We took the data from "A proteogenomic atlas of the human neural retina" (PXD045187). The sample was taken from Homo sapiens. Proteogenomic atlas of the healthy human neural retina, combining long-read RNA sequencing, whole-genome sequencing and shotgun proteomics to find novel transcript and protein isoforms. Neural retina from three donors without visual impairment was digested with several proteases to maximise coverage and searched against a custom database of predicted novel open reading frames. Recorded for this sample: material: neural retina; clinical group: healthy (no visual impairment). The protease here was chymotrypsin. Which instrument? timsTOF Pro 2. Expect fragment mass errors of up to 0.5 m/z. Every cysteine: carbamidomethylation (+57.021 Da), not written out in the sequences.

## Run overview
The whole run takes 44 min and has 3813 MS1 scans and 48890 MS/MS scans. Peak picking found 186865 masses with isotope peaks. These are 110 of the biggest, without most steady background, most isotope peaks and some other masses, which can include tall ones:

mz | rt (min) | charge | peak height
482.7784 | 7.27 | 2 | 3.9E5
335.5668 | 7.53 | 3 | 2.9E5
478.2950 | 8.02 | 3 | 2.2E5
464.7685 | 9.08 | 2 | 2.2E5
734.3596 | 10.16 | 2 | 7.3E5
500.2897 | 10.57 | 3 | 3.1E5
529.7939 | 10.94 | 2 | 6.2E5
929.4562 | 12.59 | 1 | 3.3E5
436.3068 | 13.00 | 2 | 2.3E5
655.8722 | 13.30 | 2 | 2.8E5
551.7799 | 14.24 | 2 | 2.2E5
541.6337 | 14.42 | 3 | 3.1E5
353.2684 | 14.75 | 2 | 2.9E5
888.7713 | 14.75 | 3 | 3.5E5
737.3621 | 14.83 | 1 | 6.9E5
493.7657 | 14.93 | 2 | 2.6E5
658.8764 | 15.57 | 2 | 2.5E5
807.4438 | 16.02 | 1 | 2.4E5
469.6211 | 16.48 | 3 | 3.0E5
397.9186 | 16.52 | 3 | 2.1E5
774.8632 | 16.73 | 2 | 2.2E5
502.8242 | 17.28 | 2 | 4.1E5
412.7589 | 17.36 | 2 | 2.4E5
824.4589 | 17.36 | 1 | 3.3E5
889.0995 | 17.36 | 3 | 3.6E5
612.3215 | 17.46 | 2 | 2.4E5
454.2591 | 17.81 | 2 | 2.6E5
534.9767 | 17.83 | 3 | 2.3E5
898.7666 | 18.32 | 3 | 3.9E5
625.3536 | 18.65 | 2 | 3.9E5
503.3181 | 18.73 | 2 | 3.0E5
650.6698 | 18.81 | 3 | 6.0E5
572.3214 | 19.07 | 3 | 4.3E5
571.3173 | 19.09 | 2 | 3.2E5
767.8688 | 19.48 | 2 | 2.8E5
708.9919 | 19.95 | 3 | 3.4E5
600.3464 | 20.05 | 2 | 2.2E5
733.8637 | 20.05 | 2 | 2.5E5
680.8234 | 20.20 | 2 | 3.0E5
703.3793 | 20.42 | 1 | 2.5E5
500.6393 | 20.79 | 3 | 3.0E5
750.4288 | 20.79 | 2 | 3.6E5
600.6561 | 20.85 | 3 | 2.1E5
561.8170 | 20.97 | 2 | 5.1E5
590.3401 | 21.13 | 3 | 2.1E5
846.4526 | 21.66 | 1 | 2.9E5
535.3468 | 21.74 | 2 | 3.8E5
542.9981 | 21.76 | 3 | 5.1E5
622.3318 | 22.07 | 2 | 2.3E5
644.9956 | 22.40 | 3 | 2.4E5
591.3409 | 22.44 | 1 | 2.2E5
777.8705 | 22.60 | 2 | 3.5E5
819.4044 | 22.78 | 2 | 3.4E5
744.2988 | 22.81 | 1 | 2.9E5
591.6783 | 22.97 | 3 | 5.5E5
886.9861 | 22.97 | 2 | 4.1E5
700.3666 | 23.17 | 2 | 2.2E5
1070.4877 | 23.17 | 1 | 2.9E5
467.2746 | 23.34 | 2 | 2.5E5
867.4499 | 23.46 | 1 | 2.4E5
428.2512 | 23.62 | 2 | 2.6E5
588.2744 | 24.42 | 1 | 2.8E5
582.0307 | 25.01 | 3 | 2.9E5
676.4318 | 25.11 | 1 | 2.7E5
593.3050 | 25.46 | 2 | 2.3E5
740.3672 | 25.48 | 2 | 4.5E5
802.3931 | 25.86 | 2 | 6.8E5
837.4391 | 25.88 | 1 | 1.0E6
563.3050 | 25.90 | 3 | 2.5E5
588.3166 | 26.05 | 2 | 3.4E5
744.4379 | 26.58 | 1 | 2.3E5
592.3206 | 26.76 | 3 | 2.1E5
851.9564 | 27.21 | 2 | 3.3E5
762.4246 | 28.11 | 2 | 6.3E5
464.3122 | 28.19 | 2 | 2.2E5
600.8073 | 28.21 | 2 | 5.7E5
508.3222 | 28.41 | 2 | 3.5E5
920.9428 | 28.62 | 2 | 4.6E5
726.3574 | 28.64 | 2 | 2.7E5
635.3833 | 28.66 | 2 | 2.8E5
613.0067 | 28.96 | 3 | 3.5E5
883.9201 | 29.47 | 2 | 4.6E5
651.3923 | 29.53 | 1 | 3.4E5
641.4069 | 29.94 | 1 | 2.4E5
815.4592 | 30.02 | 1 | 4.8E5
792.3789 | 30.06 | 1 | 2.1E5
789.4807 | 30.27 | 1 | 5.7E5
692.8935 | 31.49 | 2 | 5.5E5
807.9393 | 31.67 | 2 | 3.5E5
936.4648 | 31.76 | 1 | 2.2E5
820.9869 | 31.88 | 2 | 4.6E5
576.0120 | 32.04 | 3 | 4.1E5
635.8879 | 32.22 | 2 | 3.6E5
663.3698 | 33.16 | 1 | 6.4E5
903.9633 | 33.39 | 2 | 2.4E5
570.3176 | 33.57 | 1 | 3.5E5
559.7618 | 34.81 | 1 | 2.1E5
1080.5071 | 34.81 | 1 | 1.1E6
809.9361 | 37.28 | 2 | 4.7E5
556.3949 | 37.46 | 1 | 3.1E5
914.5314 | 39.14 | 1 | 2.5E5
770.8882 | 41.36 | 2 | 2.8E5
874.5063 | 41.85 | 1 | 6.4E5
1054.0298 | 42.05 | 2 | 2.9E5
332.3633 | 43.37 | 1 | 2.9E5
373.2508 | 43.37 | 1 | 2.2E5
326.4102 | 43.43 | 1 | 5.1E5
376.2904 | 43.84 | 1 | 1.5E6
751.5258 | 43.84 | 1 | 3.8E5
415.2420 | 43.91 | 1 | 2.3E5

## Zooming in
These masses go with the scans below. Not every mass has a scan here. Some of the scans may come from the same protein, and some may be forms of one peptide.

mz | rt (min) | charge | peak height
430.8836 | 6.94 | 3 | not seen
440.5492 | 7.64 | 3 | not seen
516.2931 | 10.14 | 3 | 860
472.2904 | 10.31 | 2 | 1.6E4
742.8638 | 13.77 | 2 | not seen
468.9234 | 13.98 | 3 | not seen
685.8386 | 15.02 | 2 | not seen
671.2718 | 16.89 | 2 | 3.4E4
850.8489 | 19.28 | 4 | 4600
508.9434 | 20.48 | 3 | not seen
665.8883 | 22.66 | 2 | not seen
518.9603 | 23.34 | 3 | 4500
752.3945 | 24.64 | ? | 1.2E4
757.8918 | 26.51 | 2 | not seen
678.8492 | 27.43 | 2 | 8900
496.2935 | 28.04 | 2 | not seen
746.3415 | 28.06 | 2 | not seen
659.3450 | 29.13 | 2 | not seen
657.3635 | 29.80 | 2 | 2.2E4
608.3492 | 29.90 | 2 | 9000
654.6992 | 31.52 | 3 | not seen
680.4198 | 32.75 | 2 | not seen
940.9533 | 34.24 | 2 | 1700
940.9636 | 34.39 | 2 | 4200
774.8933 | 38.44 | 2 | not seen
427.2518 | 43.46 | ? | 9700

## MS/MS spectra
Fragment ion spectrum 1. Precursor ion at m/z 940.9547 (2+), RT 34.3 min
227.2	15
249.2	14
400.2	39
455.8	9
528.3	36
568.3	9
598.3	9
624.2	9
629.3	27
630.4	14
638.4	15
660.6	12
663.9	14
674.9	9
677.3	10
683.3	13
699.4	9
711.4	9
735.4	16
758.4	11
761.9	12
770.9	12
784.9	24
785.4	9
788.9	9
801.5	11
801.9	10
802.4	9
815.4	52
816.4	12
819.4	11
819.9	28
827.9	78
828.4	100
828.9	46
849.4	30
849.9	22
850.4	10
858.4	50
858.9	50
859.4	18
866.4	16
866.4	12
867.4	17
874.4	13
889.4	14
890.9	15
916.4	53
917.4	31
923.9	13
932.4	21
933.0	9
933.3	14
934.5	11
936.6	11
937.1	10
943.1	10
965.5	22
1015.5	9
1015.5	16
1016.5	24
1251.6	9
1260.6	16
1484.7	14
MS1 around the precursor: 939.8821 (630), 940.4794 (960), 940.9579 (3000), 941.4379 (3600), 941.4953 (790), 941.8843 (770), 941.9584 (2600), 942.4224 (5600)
Peak identities: 400.2 = y3 +SFF | 528.3 = y4 +K | 629.3 = y5 +T | 758.4 = y6 +E | 815.4 = y7 +G | 916.4 = y8 +T | 1015.5 = y9 +V | 1260.6 = y11 +NM | 827.9 = y15²⁺ | 227.2 = b2 +IL | 735.4 = b7 | 866.4 = b8 +M | 965.5 = b9 +V | 784.9 = b15²⁺ | 858.4 = b16²⁺ +F | 849.4 = b8-NH3 | 630.4 = y5 13C | 816.4 = y7 13C | 917.4 = y8 13C
Suggested sequence: ILYGSSNMVTGETKSFF
ID confidence: very high, 99%

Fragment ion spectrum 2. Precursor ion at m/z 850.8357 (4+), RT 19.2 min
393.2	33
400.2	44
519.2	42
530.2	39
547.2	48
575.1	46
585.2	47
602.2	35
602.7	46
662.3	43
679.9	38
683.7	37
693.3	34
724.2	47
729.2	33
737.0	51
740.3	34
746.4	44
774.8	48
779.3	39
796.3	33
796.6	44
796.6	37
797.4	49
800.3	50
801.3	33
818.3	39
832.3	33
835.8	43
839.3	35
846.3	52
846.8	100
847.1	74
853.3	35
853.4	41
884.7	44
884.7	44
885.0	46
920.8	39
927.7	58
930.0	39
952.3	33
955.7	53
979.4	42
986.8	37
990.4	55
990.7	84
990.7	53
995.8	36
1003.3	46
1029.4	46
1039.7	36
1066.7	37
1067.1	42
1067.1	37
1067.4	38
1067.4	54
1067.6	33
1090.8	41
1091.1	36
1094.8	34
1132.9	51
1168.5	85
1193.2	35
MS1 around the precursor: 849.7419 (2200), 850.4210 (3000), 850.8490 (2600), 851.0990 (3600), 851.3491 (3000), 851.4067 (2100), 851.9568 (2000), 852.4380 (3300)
Peak identities: 1039.7 = y17²⁺ | 519.2 = b5
Suggested sequence: MANDSTETSEAGEEEEDHEGDSENKERMPF
ID confidence: high, 90%

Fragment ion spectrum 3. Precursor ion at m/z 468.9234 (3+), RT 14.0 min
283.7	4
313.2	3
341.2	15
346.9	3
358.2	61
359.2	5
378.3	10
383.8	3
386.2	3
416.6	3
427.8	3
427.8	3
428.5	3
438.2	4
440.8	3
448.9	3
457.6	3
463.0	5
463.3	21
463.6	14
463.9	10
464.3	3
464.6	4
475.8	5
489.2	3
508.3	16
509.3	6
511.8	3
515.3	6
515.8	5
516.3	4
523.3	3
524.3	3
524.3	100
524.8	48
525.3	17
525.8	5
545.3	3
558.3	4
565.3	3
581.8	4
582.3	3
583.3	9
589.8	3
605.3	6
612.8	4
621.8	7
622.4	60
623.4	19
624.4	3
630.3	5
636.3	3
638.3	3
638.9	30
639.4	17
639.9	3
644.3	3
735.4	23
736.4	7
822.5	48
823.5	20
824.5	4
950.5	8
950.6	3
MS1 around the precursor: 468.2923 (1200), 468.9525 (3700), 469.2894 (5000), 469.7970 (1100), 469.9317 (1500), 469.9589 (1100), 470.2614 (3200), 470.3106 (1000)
Peak identities: 508.3 = y4 | 622.4 = y5 +N | 735.4 = y6 +I | 822.5 = y7 +S | 950.5 = y8 +K | 475.8 = y8²⁺ | 524.3 = y9²⁺ +P | 581.8 = y10²⁺ +D | 638.9 = y11²⁺ +N | 358.2 = b3 +KND | 583.3 = b5 +PK | 605.3 = y5-NH3 | 341.2 = b3-NH3 | 438.2 = b4-NH3 | 565.3 = b5-H2O | 463.3 = prec-H2O³⁺ | 509.3 = y4 13C | 623.4 = y5 13C | 736.4 = y6 13C | 823.5 = y7 13C
Suggested sequence: KNDPKSINSRVF
ID confidence: very high, 99%

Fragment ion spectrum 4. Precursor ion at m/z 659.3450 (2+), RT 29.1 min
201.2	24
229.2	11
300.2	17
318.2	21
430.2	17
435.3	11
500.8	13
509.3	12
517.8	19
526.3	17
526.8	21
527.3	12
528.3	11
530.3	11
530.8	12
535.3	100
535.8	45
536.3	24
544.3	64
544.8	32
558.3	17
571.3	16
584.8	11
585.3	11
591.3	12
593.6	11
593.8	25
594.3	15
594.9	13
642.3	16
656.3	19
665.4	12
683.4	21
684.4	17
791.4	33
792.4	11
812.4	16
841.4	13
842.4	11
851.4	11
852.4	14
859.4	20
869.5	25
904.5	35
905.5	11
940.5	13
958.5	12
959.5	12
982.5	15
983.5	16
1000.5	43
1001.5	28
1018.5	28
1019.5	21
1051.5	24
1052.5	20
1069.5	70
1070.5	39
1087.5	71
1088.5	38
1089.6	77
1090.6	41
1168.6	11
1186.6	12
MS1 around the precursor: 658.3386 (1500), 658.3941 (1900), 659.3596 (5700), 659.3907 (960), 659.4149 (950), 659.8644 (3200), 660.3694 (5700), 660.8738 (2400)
Peak identities: 318.2 = y3 +SVL | 791.4 = y7 | 904.5 = y8 +L | 1018.5 = y9 +N | 1089.6 = y10 +A | 229.2 = b2 +EV | 300.2 = b3 +A | 527.3 = b5 +NL | 683.4 = b6 +R | 812.4 = b7 +E | 869.5 = b8 +G | 1000.5 = b9 +M | 1087.5 = b10 +S | 544.3 = b10²⁺ | 1186.6 = b11 +V | 509.3 = b5-H2O | 665.4 = b6-H2O | 851.4 = b8-H2O | 852.4 = b8-NH3 | 982.5 = b9-H2O | 983.5 = b9-NH3 | 1069.5 = b10-H2O | 1168.6 = b11-H2O | 201.2 = a2 | 841.4 = a8 | 500.8 = b9²⁺ or y9-H2O²⁺ | 792.4 = y7 13C | 905.5 = y8 13C | 1019.5 = y9 13C | 1070.5 = b10-H2O 13C | 1088.5 = b10 13C | 1090.6 = y10 13C
Suggested sequence: EVANLREGMSVL
ID confidence: very high, 99%

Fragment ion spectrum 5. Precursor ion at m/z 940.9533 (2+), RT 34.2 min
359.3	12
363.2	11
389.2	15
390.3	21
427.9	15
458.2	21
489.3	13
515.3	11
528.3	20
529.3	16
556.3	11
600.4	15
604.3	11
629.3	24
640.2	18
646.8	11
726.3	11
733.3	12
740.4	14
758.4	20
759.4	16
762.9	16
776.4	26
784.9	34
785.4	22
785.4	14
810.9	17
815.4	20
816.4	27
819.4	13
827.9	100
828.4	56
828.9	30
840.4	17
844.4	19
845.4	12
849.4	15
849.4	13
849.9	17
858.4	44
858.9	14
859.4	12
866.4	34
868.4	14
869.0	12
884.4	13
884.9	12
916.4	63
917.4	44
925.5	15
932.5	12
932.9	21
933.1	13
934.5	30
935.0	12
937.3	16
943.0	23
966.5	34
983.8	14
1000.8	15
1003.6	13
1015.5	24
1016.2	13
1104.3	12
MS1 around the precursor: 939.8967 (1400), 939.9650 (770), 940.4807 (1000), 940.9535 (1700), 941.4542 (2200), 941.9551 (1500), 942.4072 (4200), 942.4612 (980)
Same precursor as scan 1 and at about the same time. Shared peaks include that scan's b16²⁺, y4, y5, y6, y7, y8, y9 and y15²⁺.
Peak identities: 528.3 = y4 | 629.3 = y5 +T | 758.4 = y6 +E | 815.4 = y7 +G | 916.4 = y8 +T | 1015.5 = y9 +V | 827.9 = y15²⁺ | 884.4 = y16²⁺ +L | 390.3 = b3 +ILY | 866.4 = b8 | 784.9 = b15²⁺ | 858.4 = b16²⁺ +F | 740.4 = y6-H2O | 849.4 = b8-NH3 | 917.4 = y8 13C
Suggested sequence: ILYGSSNMVTGETKSFF
ID confidence: very high, 99%

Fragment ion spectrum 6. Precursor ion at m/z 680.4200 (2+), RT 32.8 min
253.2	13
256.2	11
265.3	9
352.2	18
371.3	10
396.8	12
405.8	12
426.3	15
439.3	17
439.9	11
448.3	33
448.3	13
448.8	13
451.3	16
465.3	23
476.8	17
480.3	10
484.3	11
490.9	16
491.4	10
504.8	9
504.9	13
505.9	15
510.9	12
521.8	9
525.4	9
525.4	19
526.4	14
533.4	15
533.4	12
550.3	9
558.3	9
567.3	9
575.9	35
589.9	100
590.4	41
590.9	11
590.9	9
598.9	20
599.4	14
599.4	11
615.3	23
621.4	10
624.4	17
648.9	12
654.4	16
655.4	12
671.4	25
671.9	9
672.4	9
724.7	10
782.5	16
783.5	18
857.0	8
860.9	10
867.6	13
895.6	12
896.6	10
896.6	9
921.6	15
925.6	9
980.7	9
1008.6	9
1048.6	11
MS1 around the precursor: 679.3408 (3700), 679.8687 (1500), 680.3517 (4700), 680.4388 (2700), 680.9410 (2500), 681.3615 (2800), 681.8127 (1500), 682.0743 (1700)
Peak identities: 352.2 = y3 +GLY | 465.3 = y4 +I | 426.3 = b4 | 525.4 = b5 +V | 654.4 = b6 +E | 782.5 = b7 +K | 895.6 = b8 +L | 1008.6 = b9 +I | 589.9 = b11²⁺ +GL | 253.2 = b2-NH3 | 1048.6 = b10-NH3 | 448.3 = b8²⁺ or y4-NH3 | 671.4 = prec-H2O²⁺
Suggested sequence: IRGVVEKLIGLY
ID confidence: very high, 99%

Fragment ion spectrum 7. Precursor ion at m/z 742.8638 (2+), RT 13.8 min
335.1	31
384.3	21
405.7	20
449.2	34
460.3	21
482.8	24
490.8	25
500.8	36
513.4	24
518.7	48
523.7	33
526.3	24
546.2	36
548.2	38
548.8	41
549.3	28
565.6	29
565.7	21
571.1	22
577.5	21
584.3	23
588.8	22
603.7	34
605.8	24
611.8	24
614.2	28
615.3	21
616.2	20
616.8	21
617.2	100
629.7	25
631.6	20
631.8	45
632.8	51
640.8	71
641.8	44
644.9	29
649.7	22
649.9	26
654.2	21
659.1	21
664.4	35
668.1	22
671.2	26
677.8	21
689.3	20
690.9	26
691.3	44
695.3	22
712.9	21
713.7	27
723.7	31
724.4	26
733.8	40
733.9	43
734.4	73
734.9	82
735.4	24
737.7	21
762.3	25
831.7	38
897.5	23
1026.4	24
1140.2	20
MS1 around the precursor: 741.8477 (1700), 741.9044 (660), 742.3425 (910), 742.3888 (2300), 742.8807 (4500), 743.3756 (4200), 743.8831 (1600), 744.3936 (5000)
Peak identities: 762.3 = y7 | 384.3 = b3 +NIR | 640.8 = b12²⁺ | 733.9 = prec-H2O²⁺
Suggested sequence: NIRKPNEGADGQW
ID confidence: very high, 99%

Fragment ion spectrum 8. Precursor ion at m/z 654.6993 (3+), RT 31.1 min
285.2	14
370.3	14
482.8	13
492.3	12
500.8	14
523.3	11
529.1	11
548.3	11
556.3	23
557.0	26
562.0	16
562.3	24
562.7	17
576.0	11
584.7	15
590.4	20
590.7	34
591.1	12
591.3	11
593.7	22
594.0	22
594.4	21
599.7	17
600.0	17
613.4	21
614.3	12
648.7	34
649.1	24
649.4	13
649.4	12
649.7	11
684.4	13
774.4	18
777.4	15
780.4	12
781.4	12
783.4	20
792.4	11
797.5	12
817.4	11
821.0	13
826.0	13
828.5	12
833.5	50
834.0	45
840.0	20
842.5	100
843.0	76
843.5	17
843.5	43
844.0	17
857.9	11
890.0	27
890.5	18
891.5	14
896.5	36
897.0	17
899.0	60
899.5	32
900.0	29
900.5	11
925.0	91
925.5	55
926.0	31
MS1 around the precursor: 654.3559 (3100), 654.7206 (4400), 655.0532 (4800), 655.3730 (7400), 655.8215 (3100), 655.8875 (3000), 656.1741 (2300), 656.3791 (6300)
Peak identities: 925.0 = y17²⁺ | 285.2 = b3 +IGN | 613.4 = b6 +LNT | 684.4 = b7 +A | 797.5 = b8 +L | 842.5 = b16²⁺ | 899.0 = b17²⁺ +I | 590.4 = y5-H2O | 780.4 = b8-NH3 | 833.5 = b16-H2O²⁺ | 792.4 = y7-H2O or b15²⁺ | 896.5 = b9 or y16²⁺ | 648.7 = prec-H2O³⁺
Suggested sequence: IGNLNTALVKKSDVETIF
ID confidence: very high, 99%

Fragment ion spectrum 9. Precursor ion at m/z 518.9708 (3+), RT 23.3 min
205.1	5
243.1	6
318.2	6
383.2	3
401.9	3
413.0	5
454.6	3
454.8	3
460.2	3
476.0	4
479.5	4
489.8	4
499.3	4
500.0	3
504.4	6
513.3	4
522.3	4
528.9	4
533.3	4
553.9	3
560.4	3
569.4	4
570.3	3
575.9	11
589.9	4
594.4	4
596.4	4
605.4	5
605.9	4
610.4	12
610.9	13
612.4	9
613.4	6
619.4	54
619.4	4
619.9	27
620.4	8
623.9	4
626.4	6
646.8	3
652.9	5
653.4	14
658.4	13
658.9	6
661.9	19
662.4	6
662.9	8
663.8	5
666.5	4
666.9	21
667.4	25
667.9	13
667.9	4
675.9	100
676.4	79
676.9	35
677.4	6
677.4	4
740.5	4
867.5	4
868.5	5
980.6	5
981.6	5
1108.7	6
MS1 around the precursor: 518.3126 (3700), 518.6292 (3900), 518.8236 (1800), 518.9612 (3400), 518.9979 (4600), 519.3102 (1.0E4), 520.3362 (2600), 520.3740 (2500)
Peak identities: 205.1 = y1 +W | 318.2 = y2 +L | 619.4 = y5 +VDS | 528.9 = y9²⁺ | 243.1 = b2 +NQ | 499.3 = b4 +KK | 612.4 = b5 +I | 740.5 = b6 +K | 575.9 = b10²⁺ | 675.9 = b12²⁺ +SL | 594.4 = b5-H2O | 610.4 = b11-H2O²⁺ | 666.9 = b12-H2O²⁺
Suggested sequence: NQKKIKPVVDSLW
ID confidence: very high, 99%

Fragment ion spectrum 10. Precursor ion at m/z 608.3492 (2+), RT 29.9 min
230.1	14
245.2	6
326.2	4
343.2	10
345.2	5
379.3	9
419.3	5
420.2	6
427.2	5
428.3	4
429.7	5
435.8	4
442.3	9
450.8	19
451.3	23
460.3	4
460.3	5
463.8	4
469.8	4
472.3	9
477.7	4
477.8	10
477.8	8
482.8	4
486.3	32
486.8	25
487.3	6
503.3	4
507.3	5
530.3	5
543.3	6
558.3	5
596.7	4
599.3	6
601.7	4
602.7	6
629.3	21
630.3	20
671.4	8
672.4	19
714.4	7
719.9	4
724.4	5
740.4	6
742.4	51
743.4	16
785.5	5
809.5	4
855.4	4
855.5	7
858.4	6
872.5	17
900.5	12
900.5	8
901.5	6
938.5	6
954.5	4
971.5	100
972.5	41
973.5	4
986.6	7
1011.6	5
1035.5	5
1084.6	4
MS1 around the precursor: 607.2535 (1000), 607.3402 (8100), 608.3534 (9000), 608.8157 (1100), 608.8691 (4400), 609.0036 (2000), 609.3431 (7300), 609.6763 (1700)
Peak identities: 245.2 = y2 +LL | 986.6 = y9 | 230.1 = b2 +TQ | 343.2 = b3 +I | 558.3 = b5 +KS | 672.4 = b6 +N | 785.5 = b7 +I | 900.5 = b8 +D | 450.8 = b8²⁺ | 971.5 = b9 +A | 486.3 = b9²⁺ | 1084.6 = b10 +L | 855.5 = y8-H2O | 326.2 = b3-NH3 | 954.5 = b9-NH3 | 530.3 = a5 | 872.5 = a8 | 972.5 = b9 13C
Suggested sequence: TQIKSNIDALL
ID confidence: very high, 99%

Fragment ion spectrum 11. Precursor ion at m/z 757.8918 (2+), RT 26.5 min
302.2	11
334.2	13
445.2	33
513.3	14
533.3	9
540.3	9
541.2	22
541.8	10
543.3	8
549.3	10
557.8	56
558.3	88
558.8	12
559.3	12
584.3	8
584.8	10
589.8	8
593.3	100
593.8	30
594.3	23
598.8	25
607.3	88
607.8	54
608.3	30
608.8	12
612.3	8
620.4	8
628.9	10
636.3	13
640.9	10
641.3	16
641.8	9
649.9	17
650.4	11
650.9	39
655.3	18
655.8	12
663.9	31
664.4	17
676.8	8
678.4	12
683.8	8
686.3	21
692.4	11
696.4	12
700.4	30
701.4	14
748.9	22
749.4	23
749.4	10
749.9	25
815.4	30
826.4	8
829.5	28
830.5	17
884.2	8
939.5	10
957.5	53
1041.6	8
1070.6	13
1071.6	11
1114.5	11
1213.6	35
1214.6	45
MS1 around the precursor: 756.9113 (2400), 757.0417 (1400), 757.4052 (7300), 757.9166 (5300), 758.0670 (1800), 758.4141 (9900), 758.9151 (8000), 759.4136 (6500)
Peak identities: 302.2 = y3 +IGL | 700.4 = y7 | 829.5 = y8 +E | 957.5 = y9 +Q | 1070.6 = y10 +L | 445.2 = b4 | 558.3 = b5 +L | 686.3 = b6 +Q | 815.4 = b7 +E | 1114.5 = b10 +GKN | 557.8 = b10²⁺ | 1213.6 = b11 +V | 607.3 = b11²⁺ | 663.9 = b12²⁺ +I | 939.5 = y9-H2O | 540.3 = b5-H2O | 541.2 = b5-NH3 | 748.9 = prec-H2O²⁺ | 701.4 = y7 13C | 830.5 = y8 13C | 1071.6 = y10 13C
Suggested sequence: SDNQLQEGKNVIGL
ID confidence: very high, 99%

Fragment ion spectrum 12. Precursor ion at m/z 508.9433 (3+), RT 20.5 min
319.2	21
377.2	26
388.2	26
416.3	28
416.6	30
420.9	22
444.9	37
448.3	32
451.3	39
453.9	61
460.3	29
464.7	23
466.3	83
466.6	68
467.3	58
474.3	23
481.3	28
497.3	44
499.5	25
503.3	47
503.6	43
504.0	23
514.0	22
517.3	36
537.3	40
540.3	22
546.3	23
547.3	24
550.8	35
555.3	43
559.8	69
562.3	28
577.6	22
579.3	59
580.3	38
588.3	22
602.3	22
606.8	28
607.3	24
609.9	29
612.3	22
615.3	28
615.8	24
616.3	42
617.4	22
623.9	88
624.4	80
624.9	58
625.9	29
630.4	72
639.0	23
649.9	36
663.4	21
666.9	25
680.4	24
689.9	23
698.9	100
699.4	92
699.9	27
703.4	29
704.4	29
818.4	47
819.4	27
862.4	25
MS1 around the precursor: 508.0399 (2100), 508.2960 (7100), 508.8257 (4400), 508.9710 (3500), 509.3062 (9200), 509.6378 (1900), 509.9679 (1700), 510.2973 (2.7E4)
Peak identities: 416.3 = y3 +HLF | 517.3 = y4 +T | 616.3 = y5 +V | 703.4 = y6 +S | 818.4 = y7 +D | 630.4 = y11²⁺ | 698.9 = y12²⁺ +H | 466.6 = y12³⁺ | 466.3 = b4 | 579.3 = b5 +I | 555.3 = b10²⁺ | 623.9 = b11²⁺ +H | 680.4 = b12²⁺ +L | 377.2 = b3-H2O | 562.3 = b5-NH3 | 503.3 = prec-H2O³⁺ | 617.4 = y5 13C | 819.4 = y7 13C
Suggested sequence: KHEAIKDSVTHLF
ID confidence: very high, 99%

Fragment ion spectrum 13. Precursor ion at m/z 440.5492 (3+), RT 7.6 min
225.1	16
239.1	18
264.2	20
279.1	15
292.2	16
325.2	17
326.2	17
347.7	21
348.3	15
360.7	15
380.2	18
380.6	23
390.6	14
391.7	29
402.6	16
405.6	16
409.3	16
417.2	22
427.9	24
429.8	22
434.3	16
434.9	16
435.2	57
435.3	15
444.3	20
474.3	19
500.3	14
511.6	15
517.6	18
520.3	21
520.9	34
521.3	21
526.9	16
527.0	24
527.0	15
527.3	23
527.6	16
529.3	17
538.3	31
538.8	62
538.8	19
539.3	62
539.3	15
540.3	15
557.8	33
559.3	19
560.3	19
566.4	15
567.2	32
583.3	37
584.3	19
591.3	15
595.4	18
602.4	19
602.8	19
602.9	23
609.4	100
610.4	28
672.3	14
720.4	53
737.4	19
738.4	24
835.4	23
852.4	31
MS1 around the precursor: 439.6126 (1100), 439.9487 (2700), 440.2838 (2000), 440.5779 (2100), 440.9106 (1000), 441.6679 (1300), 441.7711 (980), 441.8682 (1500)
Peak identities: 538.3 = y4 | 609.4 = y5 +A | 737.4 = y6 +Q | 852.4 = y7 +D | 538.8 = y9²⁺ +SH | 602.9 = y10²⁺ +K | 583.3 = b5 | 292.2 = b5²⁺ | 391.7 = b7²⁺ +QA | 520.3 = y4-H2O | 521.3 = y4-NH3 | 610.4 = y5 13C
Suggested sequence: DKSHDQAVRTY
ID confidence: high, 95%

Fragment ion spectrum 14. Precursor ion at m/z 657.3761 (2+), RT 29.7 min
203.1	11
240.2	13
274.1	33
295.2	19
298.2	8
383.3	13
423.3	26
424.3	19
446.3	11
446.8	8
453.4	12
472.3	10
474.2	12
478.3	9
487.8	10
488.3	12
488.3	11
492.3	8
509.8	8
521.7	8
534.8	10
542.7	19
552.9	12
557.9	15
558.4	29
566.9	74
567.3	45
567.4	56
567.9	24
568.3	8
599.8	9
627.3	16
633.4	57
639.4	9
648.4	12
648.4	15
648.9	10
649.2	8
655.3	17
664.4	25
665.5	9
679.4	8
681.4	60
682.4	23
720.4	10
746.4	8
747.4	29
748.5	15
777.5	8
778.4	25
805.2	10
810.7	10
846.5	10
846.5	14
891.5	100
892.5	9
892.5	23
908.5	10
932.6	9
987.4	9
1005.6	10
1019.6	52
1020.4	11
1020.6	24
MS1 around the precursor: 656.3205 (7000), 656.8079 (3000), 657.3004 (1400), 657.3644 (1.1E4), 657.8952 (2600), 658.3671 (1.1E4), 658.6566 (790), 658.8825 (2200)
Peak identities: 295.2 = y2 +LY | 423.3 = y3 +K | 633.4 = y5 +PI | 747.4 = y6 +N | 846.5 = y7 +V | 487.8 = y8²⁺ +K | 567.4 = b5 | 681.4 = b6 +N | 778.4 = b7 +P | 891.5 = b8 +I | 1019.6 = b9 +K | 566.9 = b10²⁺ +L | 664.4 = b6-NH3 | 648.4 = prec-H2O²⁺ | 665.5 = b6-NH3 13C | 682.4 = b6 13C | 748.5 = y6 13C | 892.5 = b8 13C | 1020.4 = b9 13C
Suggested sequence: [Gln->pyro-Glu]-QVEKVNPIKLY
ID confidence: very high, 99%

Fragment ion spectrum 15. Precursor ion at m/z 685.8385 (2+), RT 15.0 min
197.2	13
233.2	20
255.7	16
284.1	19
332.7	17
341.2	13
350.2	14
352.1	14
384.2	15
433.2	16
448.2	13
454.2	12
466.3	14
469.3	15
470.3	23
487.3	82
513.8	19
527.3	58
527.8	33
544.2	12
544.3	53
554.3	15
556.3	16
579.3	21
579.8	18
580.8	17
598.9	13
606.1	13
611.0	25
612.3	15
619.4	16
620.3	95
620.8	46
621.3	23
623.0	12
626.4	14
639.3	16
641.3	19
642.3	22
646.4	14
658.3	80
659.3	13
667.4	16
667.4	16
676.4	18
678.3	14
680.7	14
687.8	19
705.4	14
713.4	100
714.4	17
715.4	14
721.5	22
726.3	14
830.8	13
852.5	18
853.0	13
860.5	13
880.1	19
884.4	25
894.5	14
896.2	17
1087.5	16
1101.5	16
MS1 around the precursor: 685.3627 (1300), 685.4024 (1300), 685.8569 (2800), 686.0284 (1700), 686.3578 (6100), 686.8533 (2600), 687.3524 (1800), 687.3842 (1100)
Peak identities: 433.2 = y4 | 658.3 = y6 +PQ | 884.4 = y8 +PE | 487.3 = b4 | 713.4 = b6 +PE | 527.3 = b9²⁺ +PQD | 620.3 = b11²⁺ +GE | 544.3 = y5-NH3 | 641.3 = y6-NH3 | 469.3 = b4-H2O | 470.3 = b4-NH3 | 659.3 = y6 13C | 714.4 = b6 13C
Suggested sequence: RKAMPEPQDGEL
ID confidence: high, 90%

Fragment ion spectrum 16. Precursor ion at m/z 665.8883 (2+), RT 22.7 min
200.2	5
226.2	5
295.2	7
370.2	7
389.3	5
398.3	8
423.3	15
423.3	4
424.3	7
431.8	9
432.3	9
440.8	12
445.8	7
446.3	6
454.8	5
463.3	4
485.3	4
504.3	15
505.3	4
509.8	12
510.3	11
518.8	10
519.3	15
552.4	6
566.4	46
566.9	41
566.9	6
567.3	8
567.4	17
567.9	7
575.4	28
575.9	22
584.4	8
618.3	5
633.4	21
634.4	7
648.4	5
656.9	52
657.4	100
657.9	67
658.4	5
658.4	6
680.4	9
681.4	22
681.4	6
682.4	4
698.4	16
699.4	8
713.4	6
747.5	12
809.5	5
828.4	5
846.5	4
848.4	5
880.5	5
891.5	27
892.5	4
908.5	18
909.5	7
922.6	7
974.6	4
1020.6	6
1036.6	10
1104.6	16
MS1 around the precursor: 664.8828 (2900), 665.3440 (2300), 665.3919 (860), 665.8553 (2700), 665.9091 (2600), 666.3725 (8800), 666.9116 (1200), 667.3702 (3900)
Compared with scan 14, the neutral mass is about 17.02 Da heavier. The peaks in common include that scan's y2, y3, y5, y6 and y7. Moved by the same mass, divided by the ion's charge: that scan's b5 to 584.4, b6 to 698.4, b8 to 908.5, b9 to 1036.6, b10²⁺ to 575.4.
Peak identities: 295.2 = y2 +LY | 423.3 = y3 +K | 633.4 = y5 +PI | 747.5 = y6 +N | 846.5 = y7 +V | 974.6 = y8 +K | 552.4 = y9²⁺ +E | 485.3 = b4 | 584.4 = b5 +V | 698.4 = b6 +N | 398.3 = b7²⁺ +P | 908.5 = b8 +I | 1036.6 = b9 +K | 518.8 = b9²⁺ | 575.4 = b10²⁺ +L | 519.3 = y4-NH3 | 566.4 = b5-H2O | 680.4 = b6-H2O | 681.4 = b6-NH3 | 891.5 = b8-NH3 | 200.2 = a2 | 880.5 = a8 | 656.9 = prec-H2O²⁺ | 634.4 = y5 13C | 699.4 = b6 13C | 892.5 = b8-NH3 13C | 909.5 = b8 13C
Suggested sequence: QVEKVNPIKLY
ID confidence: very high, 99%

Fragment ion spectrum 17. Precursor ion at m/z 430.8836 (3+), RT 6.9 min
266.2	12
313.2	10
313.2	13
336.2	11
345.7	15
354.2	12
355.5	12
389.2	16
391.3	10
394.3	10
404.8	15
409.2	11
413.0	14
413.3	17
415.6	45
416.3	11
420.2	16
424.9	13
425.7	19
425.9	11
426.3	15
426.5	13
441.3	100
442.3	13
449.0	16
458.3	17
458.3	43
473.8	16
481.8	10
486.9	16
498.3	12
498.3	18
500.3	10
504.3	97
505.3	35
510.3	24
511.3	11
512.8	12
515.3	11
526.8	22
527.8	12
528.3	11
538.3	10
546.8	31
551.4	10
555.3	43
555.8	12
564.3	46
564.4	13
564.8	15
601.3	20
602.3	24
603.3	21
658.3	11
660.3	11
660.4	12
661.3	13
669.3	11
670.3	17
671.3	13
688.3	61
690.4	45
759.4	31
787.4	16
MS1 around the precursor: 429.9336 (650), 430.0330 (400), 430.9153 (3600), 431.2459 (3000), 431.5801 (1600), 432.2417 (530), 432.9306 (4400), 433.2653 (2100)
Peak identities: 504.3 = y4 | 603.3 = y5 +V | 690.4 = y6 +S | 345.7 = y6²⁺ | 425.7 = y7²⁺ +C | 313.2 = b3 +GRV | 441.3 = b5 +AG | 601.3 = b6 +C | 688.3 = b7 +S | 787.4 = b8 +V | 394.3 = b8²⁺ | 526.8 = b10²⁺ +HK | 555.3 = b11²⁺ +G | 442.3 = b5 13C | 505.3 = y4 13C
Suggested sequence: GRVAGCSVHKGY
ID confidence: very high, 99%

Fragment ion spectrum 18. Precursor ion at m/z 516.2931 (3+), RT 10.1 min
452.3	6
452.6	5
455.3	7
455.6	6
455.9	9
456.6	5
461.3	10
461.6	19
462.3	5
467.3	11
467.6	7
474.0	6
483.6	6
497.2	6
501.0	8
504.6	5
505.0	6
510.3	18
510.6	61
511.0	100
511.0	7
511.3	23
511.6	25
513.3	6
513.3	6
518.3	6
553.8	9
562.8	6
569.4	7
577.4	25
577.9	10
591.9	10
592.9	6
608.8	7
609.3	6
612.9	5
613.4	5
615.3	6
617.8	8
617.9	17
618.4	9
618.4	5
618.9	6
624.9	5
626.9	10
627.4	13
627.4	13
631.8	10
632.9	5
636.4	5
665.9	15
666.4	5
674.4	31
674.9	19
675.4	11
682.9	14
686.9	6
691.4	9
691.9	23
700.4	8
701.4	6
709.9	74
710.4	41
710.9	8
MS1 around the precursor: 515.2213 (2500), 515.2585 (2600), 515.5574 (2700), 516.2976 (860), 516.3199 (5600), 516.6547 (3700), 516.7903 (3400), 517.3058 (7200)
Peak identities: 553.8 = y9²⁺ | 674.4 = y11²⁺ +IQ | 709.9 = y12²⁺ +A | 577.4 = b10²⁺ | 626.9 = b11²⁺ +V | 691.4 = b12²⁺ +E | 617.8 = y10²⁺ or b11-H2O²⁺ | 510.6 = prec-H2O³⁺
Suggested sequence: KAIQNKDRAKVEF
ID confidence: very high, 99%

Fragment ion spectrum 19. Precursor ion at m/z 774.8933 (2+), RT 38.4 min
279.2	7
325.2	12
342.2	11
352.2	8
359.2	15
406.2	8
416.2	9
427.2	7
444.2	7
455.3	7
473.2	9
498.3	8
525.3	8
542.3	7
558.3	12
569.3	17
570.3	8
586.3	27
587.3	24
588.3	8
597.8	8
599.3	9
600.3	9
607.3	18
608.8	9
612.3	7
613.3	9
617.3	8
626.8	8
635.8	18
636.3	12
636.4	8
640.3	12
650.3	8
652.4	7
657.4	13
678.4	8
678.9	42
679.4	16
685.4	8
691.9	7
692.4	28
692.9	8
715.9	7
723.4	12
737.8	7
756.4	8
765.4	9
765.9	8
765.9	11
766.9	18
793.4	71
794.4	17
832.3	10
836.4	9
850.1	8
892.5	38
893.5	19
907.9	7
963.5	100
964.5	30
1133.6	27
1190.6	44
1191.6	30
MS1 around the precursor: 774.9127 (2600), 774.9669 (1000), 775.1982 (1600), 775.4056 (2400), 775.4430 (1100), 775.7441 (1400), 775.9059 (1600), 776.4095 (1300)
Peak identities: 279.2 = y2 +LF | 793.4 = y7 | 892.5 = y8 +V | 963.5 = y9 +A | 1133.6 = y11 +GL | 1190.6 = y12 +G | 652.4 = y13²⁺ +L | 359.2 = b3 +MNL | 416.2 = b4 +G | 473.2 = b5 +G | 586.3 = b6 +L | 657.4 = b7 +A | 756.4 = b8 +V | 607.3 = b12²⁺ | 635.8 = b13²⁺ +G | 692.4 = b14²⁺ +L | 342.2 = b3-NH3 | 455.3 = b5-H2O | 569.3 = b6-NH3 | 640.3 = b7-NH3 | 558.3 = a6 | 765.9 = prec-H2O²⁺ | 794.4 = y7 13C | 893.5 = y8 13C | 964.5 = y9 13C | 1191.6 = y12 13C
Suggested sequence: MNLGGLAVARDDGLF
ID confidence: very high, 99%

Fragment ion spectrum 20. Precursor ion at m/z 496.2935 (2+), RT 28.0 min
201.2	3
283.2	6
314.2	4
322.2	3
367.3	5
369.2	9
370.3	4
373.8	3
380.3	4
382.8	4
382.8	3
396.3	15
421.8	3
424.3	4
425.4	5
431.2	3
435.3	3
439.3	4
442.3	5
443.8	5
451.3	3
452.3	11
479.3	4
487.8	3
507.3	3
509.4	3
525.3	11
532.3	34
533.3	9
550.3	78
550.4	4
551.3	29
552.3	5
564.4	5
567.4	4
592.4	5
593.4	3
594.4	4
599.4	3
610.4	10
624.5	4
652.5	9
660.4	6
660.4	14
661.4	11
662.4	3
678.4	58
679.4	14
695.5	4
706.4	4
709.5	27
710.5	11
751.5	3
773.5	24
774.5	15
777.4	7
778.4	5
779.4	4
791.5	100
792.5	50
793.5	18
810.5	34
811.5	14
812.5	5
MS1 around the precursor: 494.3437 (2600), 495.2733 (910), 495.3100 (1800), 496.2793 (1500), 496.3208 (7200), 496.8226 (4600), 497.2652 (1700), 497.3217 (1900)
Peak identities: 283.2 = y2 +TY | 550.3 = y5 +PLG | 678.4 = y6 +K | 791.5 = y7 +L | 396.3 = y7²⁺ | 201.2 = b2 +SL | 314.2 = b3 +L | 442.3 = b4 +K | 652.5 = b6 +PL | 709.5 = b7 +G | 810.5 = b8 +T | 322.2 = y3-H2O | 435.3 = y4-H2O | 660.4 = y6-H2O | 773.5 = y7-H2O | 424.3 = b4-H2O | 425.4 = b4-NH3 | 624.5 = a6 | 679.4 = y6 13C | 710.5 = b7 13C | 792.5 = y7 13C | 811.5 = b8 13C
Suggested sequence: SLLKPLGTY
ID confidence: very high, 99%

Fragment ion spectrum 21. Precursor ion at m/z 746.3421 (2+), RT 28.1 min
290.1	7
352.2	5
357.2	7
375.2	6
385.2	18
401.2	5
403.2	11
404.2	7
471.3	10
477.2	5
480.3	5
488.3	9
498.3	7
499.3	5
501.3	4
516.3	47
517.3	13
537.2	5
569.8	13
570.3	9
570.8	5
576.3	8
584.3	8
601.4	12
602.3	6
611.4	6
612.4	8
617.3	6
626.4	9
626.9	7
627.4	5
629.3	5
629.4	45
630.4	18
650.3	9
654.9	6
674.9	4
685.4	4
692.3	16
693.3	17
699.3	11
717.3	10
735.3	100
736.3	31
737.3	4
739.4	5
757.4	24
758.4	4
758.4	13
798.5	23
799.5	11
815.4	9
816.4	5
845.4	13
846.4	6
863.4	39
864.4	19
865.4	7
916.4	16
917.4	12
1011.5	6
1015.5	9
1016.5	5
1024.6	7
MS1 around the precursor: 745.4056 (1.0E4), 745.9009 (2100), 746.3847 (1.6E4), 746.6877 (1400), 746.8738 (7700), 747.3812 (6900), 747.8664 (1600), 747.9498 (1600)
Relative to scan 5, this peptide measures about 389.22 Da lighter. Shared peaks include that scan's y5, y6, y7, y8 and y9. Shifted by that mass: scan 5's b8 to 477.2 (b5 here).
Peak identities: 629.4 = y5 | 758.4 = y6 +E | 815.4 = y7 +G | 916.4 = y8 +T | 1015.5 = y9 +V | 477.2 = b5 | 576.3 = b6 +V | 863.4 = b9 +TGE | 611.4 = y5-H2O | 612.4 = y5-NH3 | 717.3 = b8-NH3 | 845.4 = b9-H2O | 630.4 = y5 13C | 816.4 = y7 13C | 864.4 = b9 13C | 917.4 = y8 13C | 1016.5 = y9 13C
Suggested sequence: GSSNMVTGETKSFF
ID confidence: high, 90%

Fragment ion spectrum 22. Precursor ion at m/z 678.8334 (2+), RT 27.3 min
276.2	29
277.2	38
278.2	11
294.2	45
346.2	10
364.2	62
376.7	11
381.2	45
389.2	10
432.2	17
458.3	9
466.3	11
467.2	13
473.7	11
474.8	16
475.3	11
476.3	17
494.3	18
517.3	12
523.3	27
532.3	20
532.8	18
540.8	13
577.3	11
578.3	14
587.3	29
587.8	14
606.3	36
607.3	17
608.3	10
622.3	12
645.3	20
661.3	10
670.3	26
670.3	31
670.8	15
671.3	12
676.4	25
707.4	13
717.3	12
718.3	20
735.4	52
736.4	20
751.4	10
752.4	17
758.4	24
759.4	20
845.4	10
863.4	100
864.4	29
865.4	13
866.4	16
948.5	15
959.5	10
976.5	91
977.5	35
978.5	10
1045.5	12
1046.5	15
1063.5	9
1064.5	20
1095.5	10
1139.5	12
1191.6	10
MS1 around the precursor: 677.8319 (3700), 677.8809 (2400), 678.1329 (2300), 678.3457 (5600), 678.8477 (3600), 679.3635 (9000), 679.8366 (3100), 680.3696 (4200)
Peak identities: 294.2 = y2 +QF | 381.2 = y3 +S | 494.3 = y4 +I | 622.3 = y5 +Q | 751.4 = y6 +E | 475.3 = b4 | 606.3 = b5 +M | 735.4 = b6 +E | 863.4 = b7 +Q | 976.5 = b8 +I | 1063.5 = b9 +S | 1191.6 = b10 +Q | 276.2 = y2-H2O | 277.2 = y2-NH3 | 364.2 = y3-NH3 | 476.3 = y4-H2O | 458.3 = b4-NH3 | 717.3 = b6-H2O | 718.3 = b6-NH3 | 845.4 = b7-H2O | 959.5 = b8-NH3 | 1045.5 = b9-H2O | 1046.5 = b9-NH3 | 578.3 = a5 | 707.4 = a6 | 948.5 = a8 | 607.3 = b5 13C | 736.4 = b6 13C | 977.5 = b8 13C
Suggested sequence: AFKQMEQISQF
ID confidence: very high, 99%

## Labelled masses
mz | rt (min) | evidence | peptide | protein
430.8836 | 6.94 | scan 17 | GRVAGCSVHKGY | RALY
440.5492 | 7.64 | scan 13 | DKSHDQAVRTY | LTA4H
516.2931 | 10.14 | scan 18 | KAIQNKDRAKVEF | SERBP1
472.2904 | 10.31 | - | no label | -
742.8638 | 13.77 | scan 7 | NIRKPNEGADGQW | SERBP1
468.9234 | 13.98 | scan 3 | KNDPKSINSRVF | RALY (or a close relative)
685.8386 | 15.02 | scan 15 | RKAMPEPQDGEL | VAT1L
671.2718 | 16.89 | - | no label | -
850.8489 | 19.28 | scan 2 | MANDSTETSEAGEEEEDHEGDSENKERMPF | VAT1L
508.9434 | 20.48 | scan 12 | KHEAIKDSVTHLF | VAT1L
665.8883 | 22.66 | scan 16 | QVEKVNPIKLY | VAT1L
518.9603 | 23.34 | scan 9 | NQKKIKPVVDSLW | VAT1L
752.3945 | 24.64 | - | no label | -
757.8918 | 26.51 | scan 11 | SDNQLQEGKNVIGL | TAGLN2
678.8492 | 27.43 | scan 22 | AFKQMEQISQF | TAGLN2 (or a close relative)
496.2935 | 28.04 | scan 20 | SLLKPLGTY | VAT1L
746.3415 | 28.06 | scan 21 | GSSNMVTGETKSFF | VAT1L
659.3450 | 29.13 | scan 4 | EVANLREGMSVL | VAT1L
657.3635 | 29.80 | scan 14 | [Gln->pyro-Glu]-QVEKVNPIKLY | VAT1L
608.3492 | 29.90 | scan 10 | TQIKSNIDALL | RALY
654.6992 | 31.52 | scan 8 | IGNLNTALVKKSDVETIF | RALY
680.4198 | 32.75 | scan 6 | IRGVVEKLIGLY | VAT1L
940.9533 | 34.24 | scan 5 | ILYGSSNMVTGETKSFF | VAT1L
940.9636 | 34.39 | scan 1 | ILYGSSNMVTGETKSFF | VAT1L
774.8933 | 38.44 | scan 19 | MNLGGLAVARDDGLF | TAGLN2
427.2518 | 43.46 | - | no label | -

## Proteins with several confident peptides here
- Scans 1, 2, 4, 5, 6, 9, 12, 14, 15, 16, 20 and 21: 10 peptides of Synaptic vesicle membrane protein VAT-1 homolog-like (VAT1L, Q9HCJ6). These scans cover residues 60-71, 174-185, 217-229, 264-289, 297-307, 331-355 and 388-417 of its 419 residues.
- Scans 3, 8, 10 and 17: 4 peptides of RNA-binding protein Raly (RALY, Q9UKM9). These scans cover residues 13-42, 46-57 and 195-205 of its 306 residues. 1 of the peptides could also come from a close relative.
- Scans 7 and 18: 2 peptides of SERPINE1 mRNA-binding protein 1 (SERBP1, Q8NC51). These scans cover residues 294-319 of its 408 residues.
- Scans 11, 19 and 22: 3 peptides of Transgelin-2 (TAGLN2, P37802). These scans cover residues 86-96, 130-144 and 163-176 of its 199 residues. 1 of the peptides could also come from a close relative.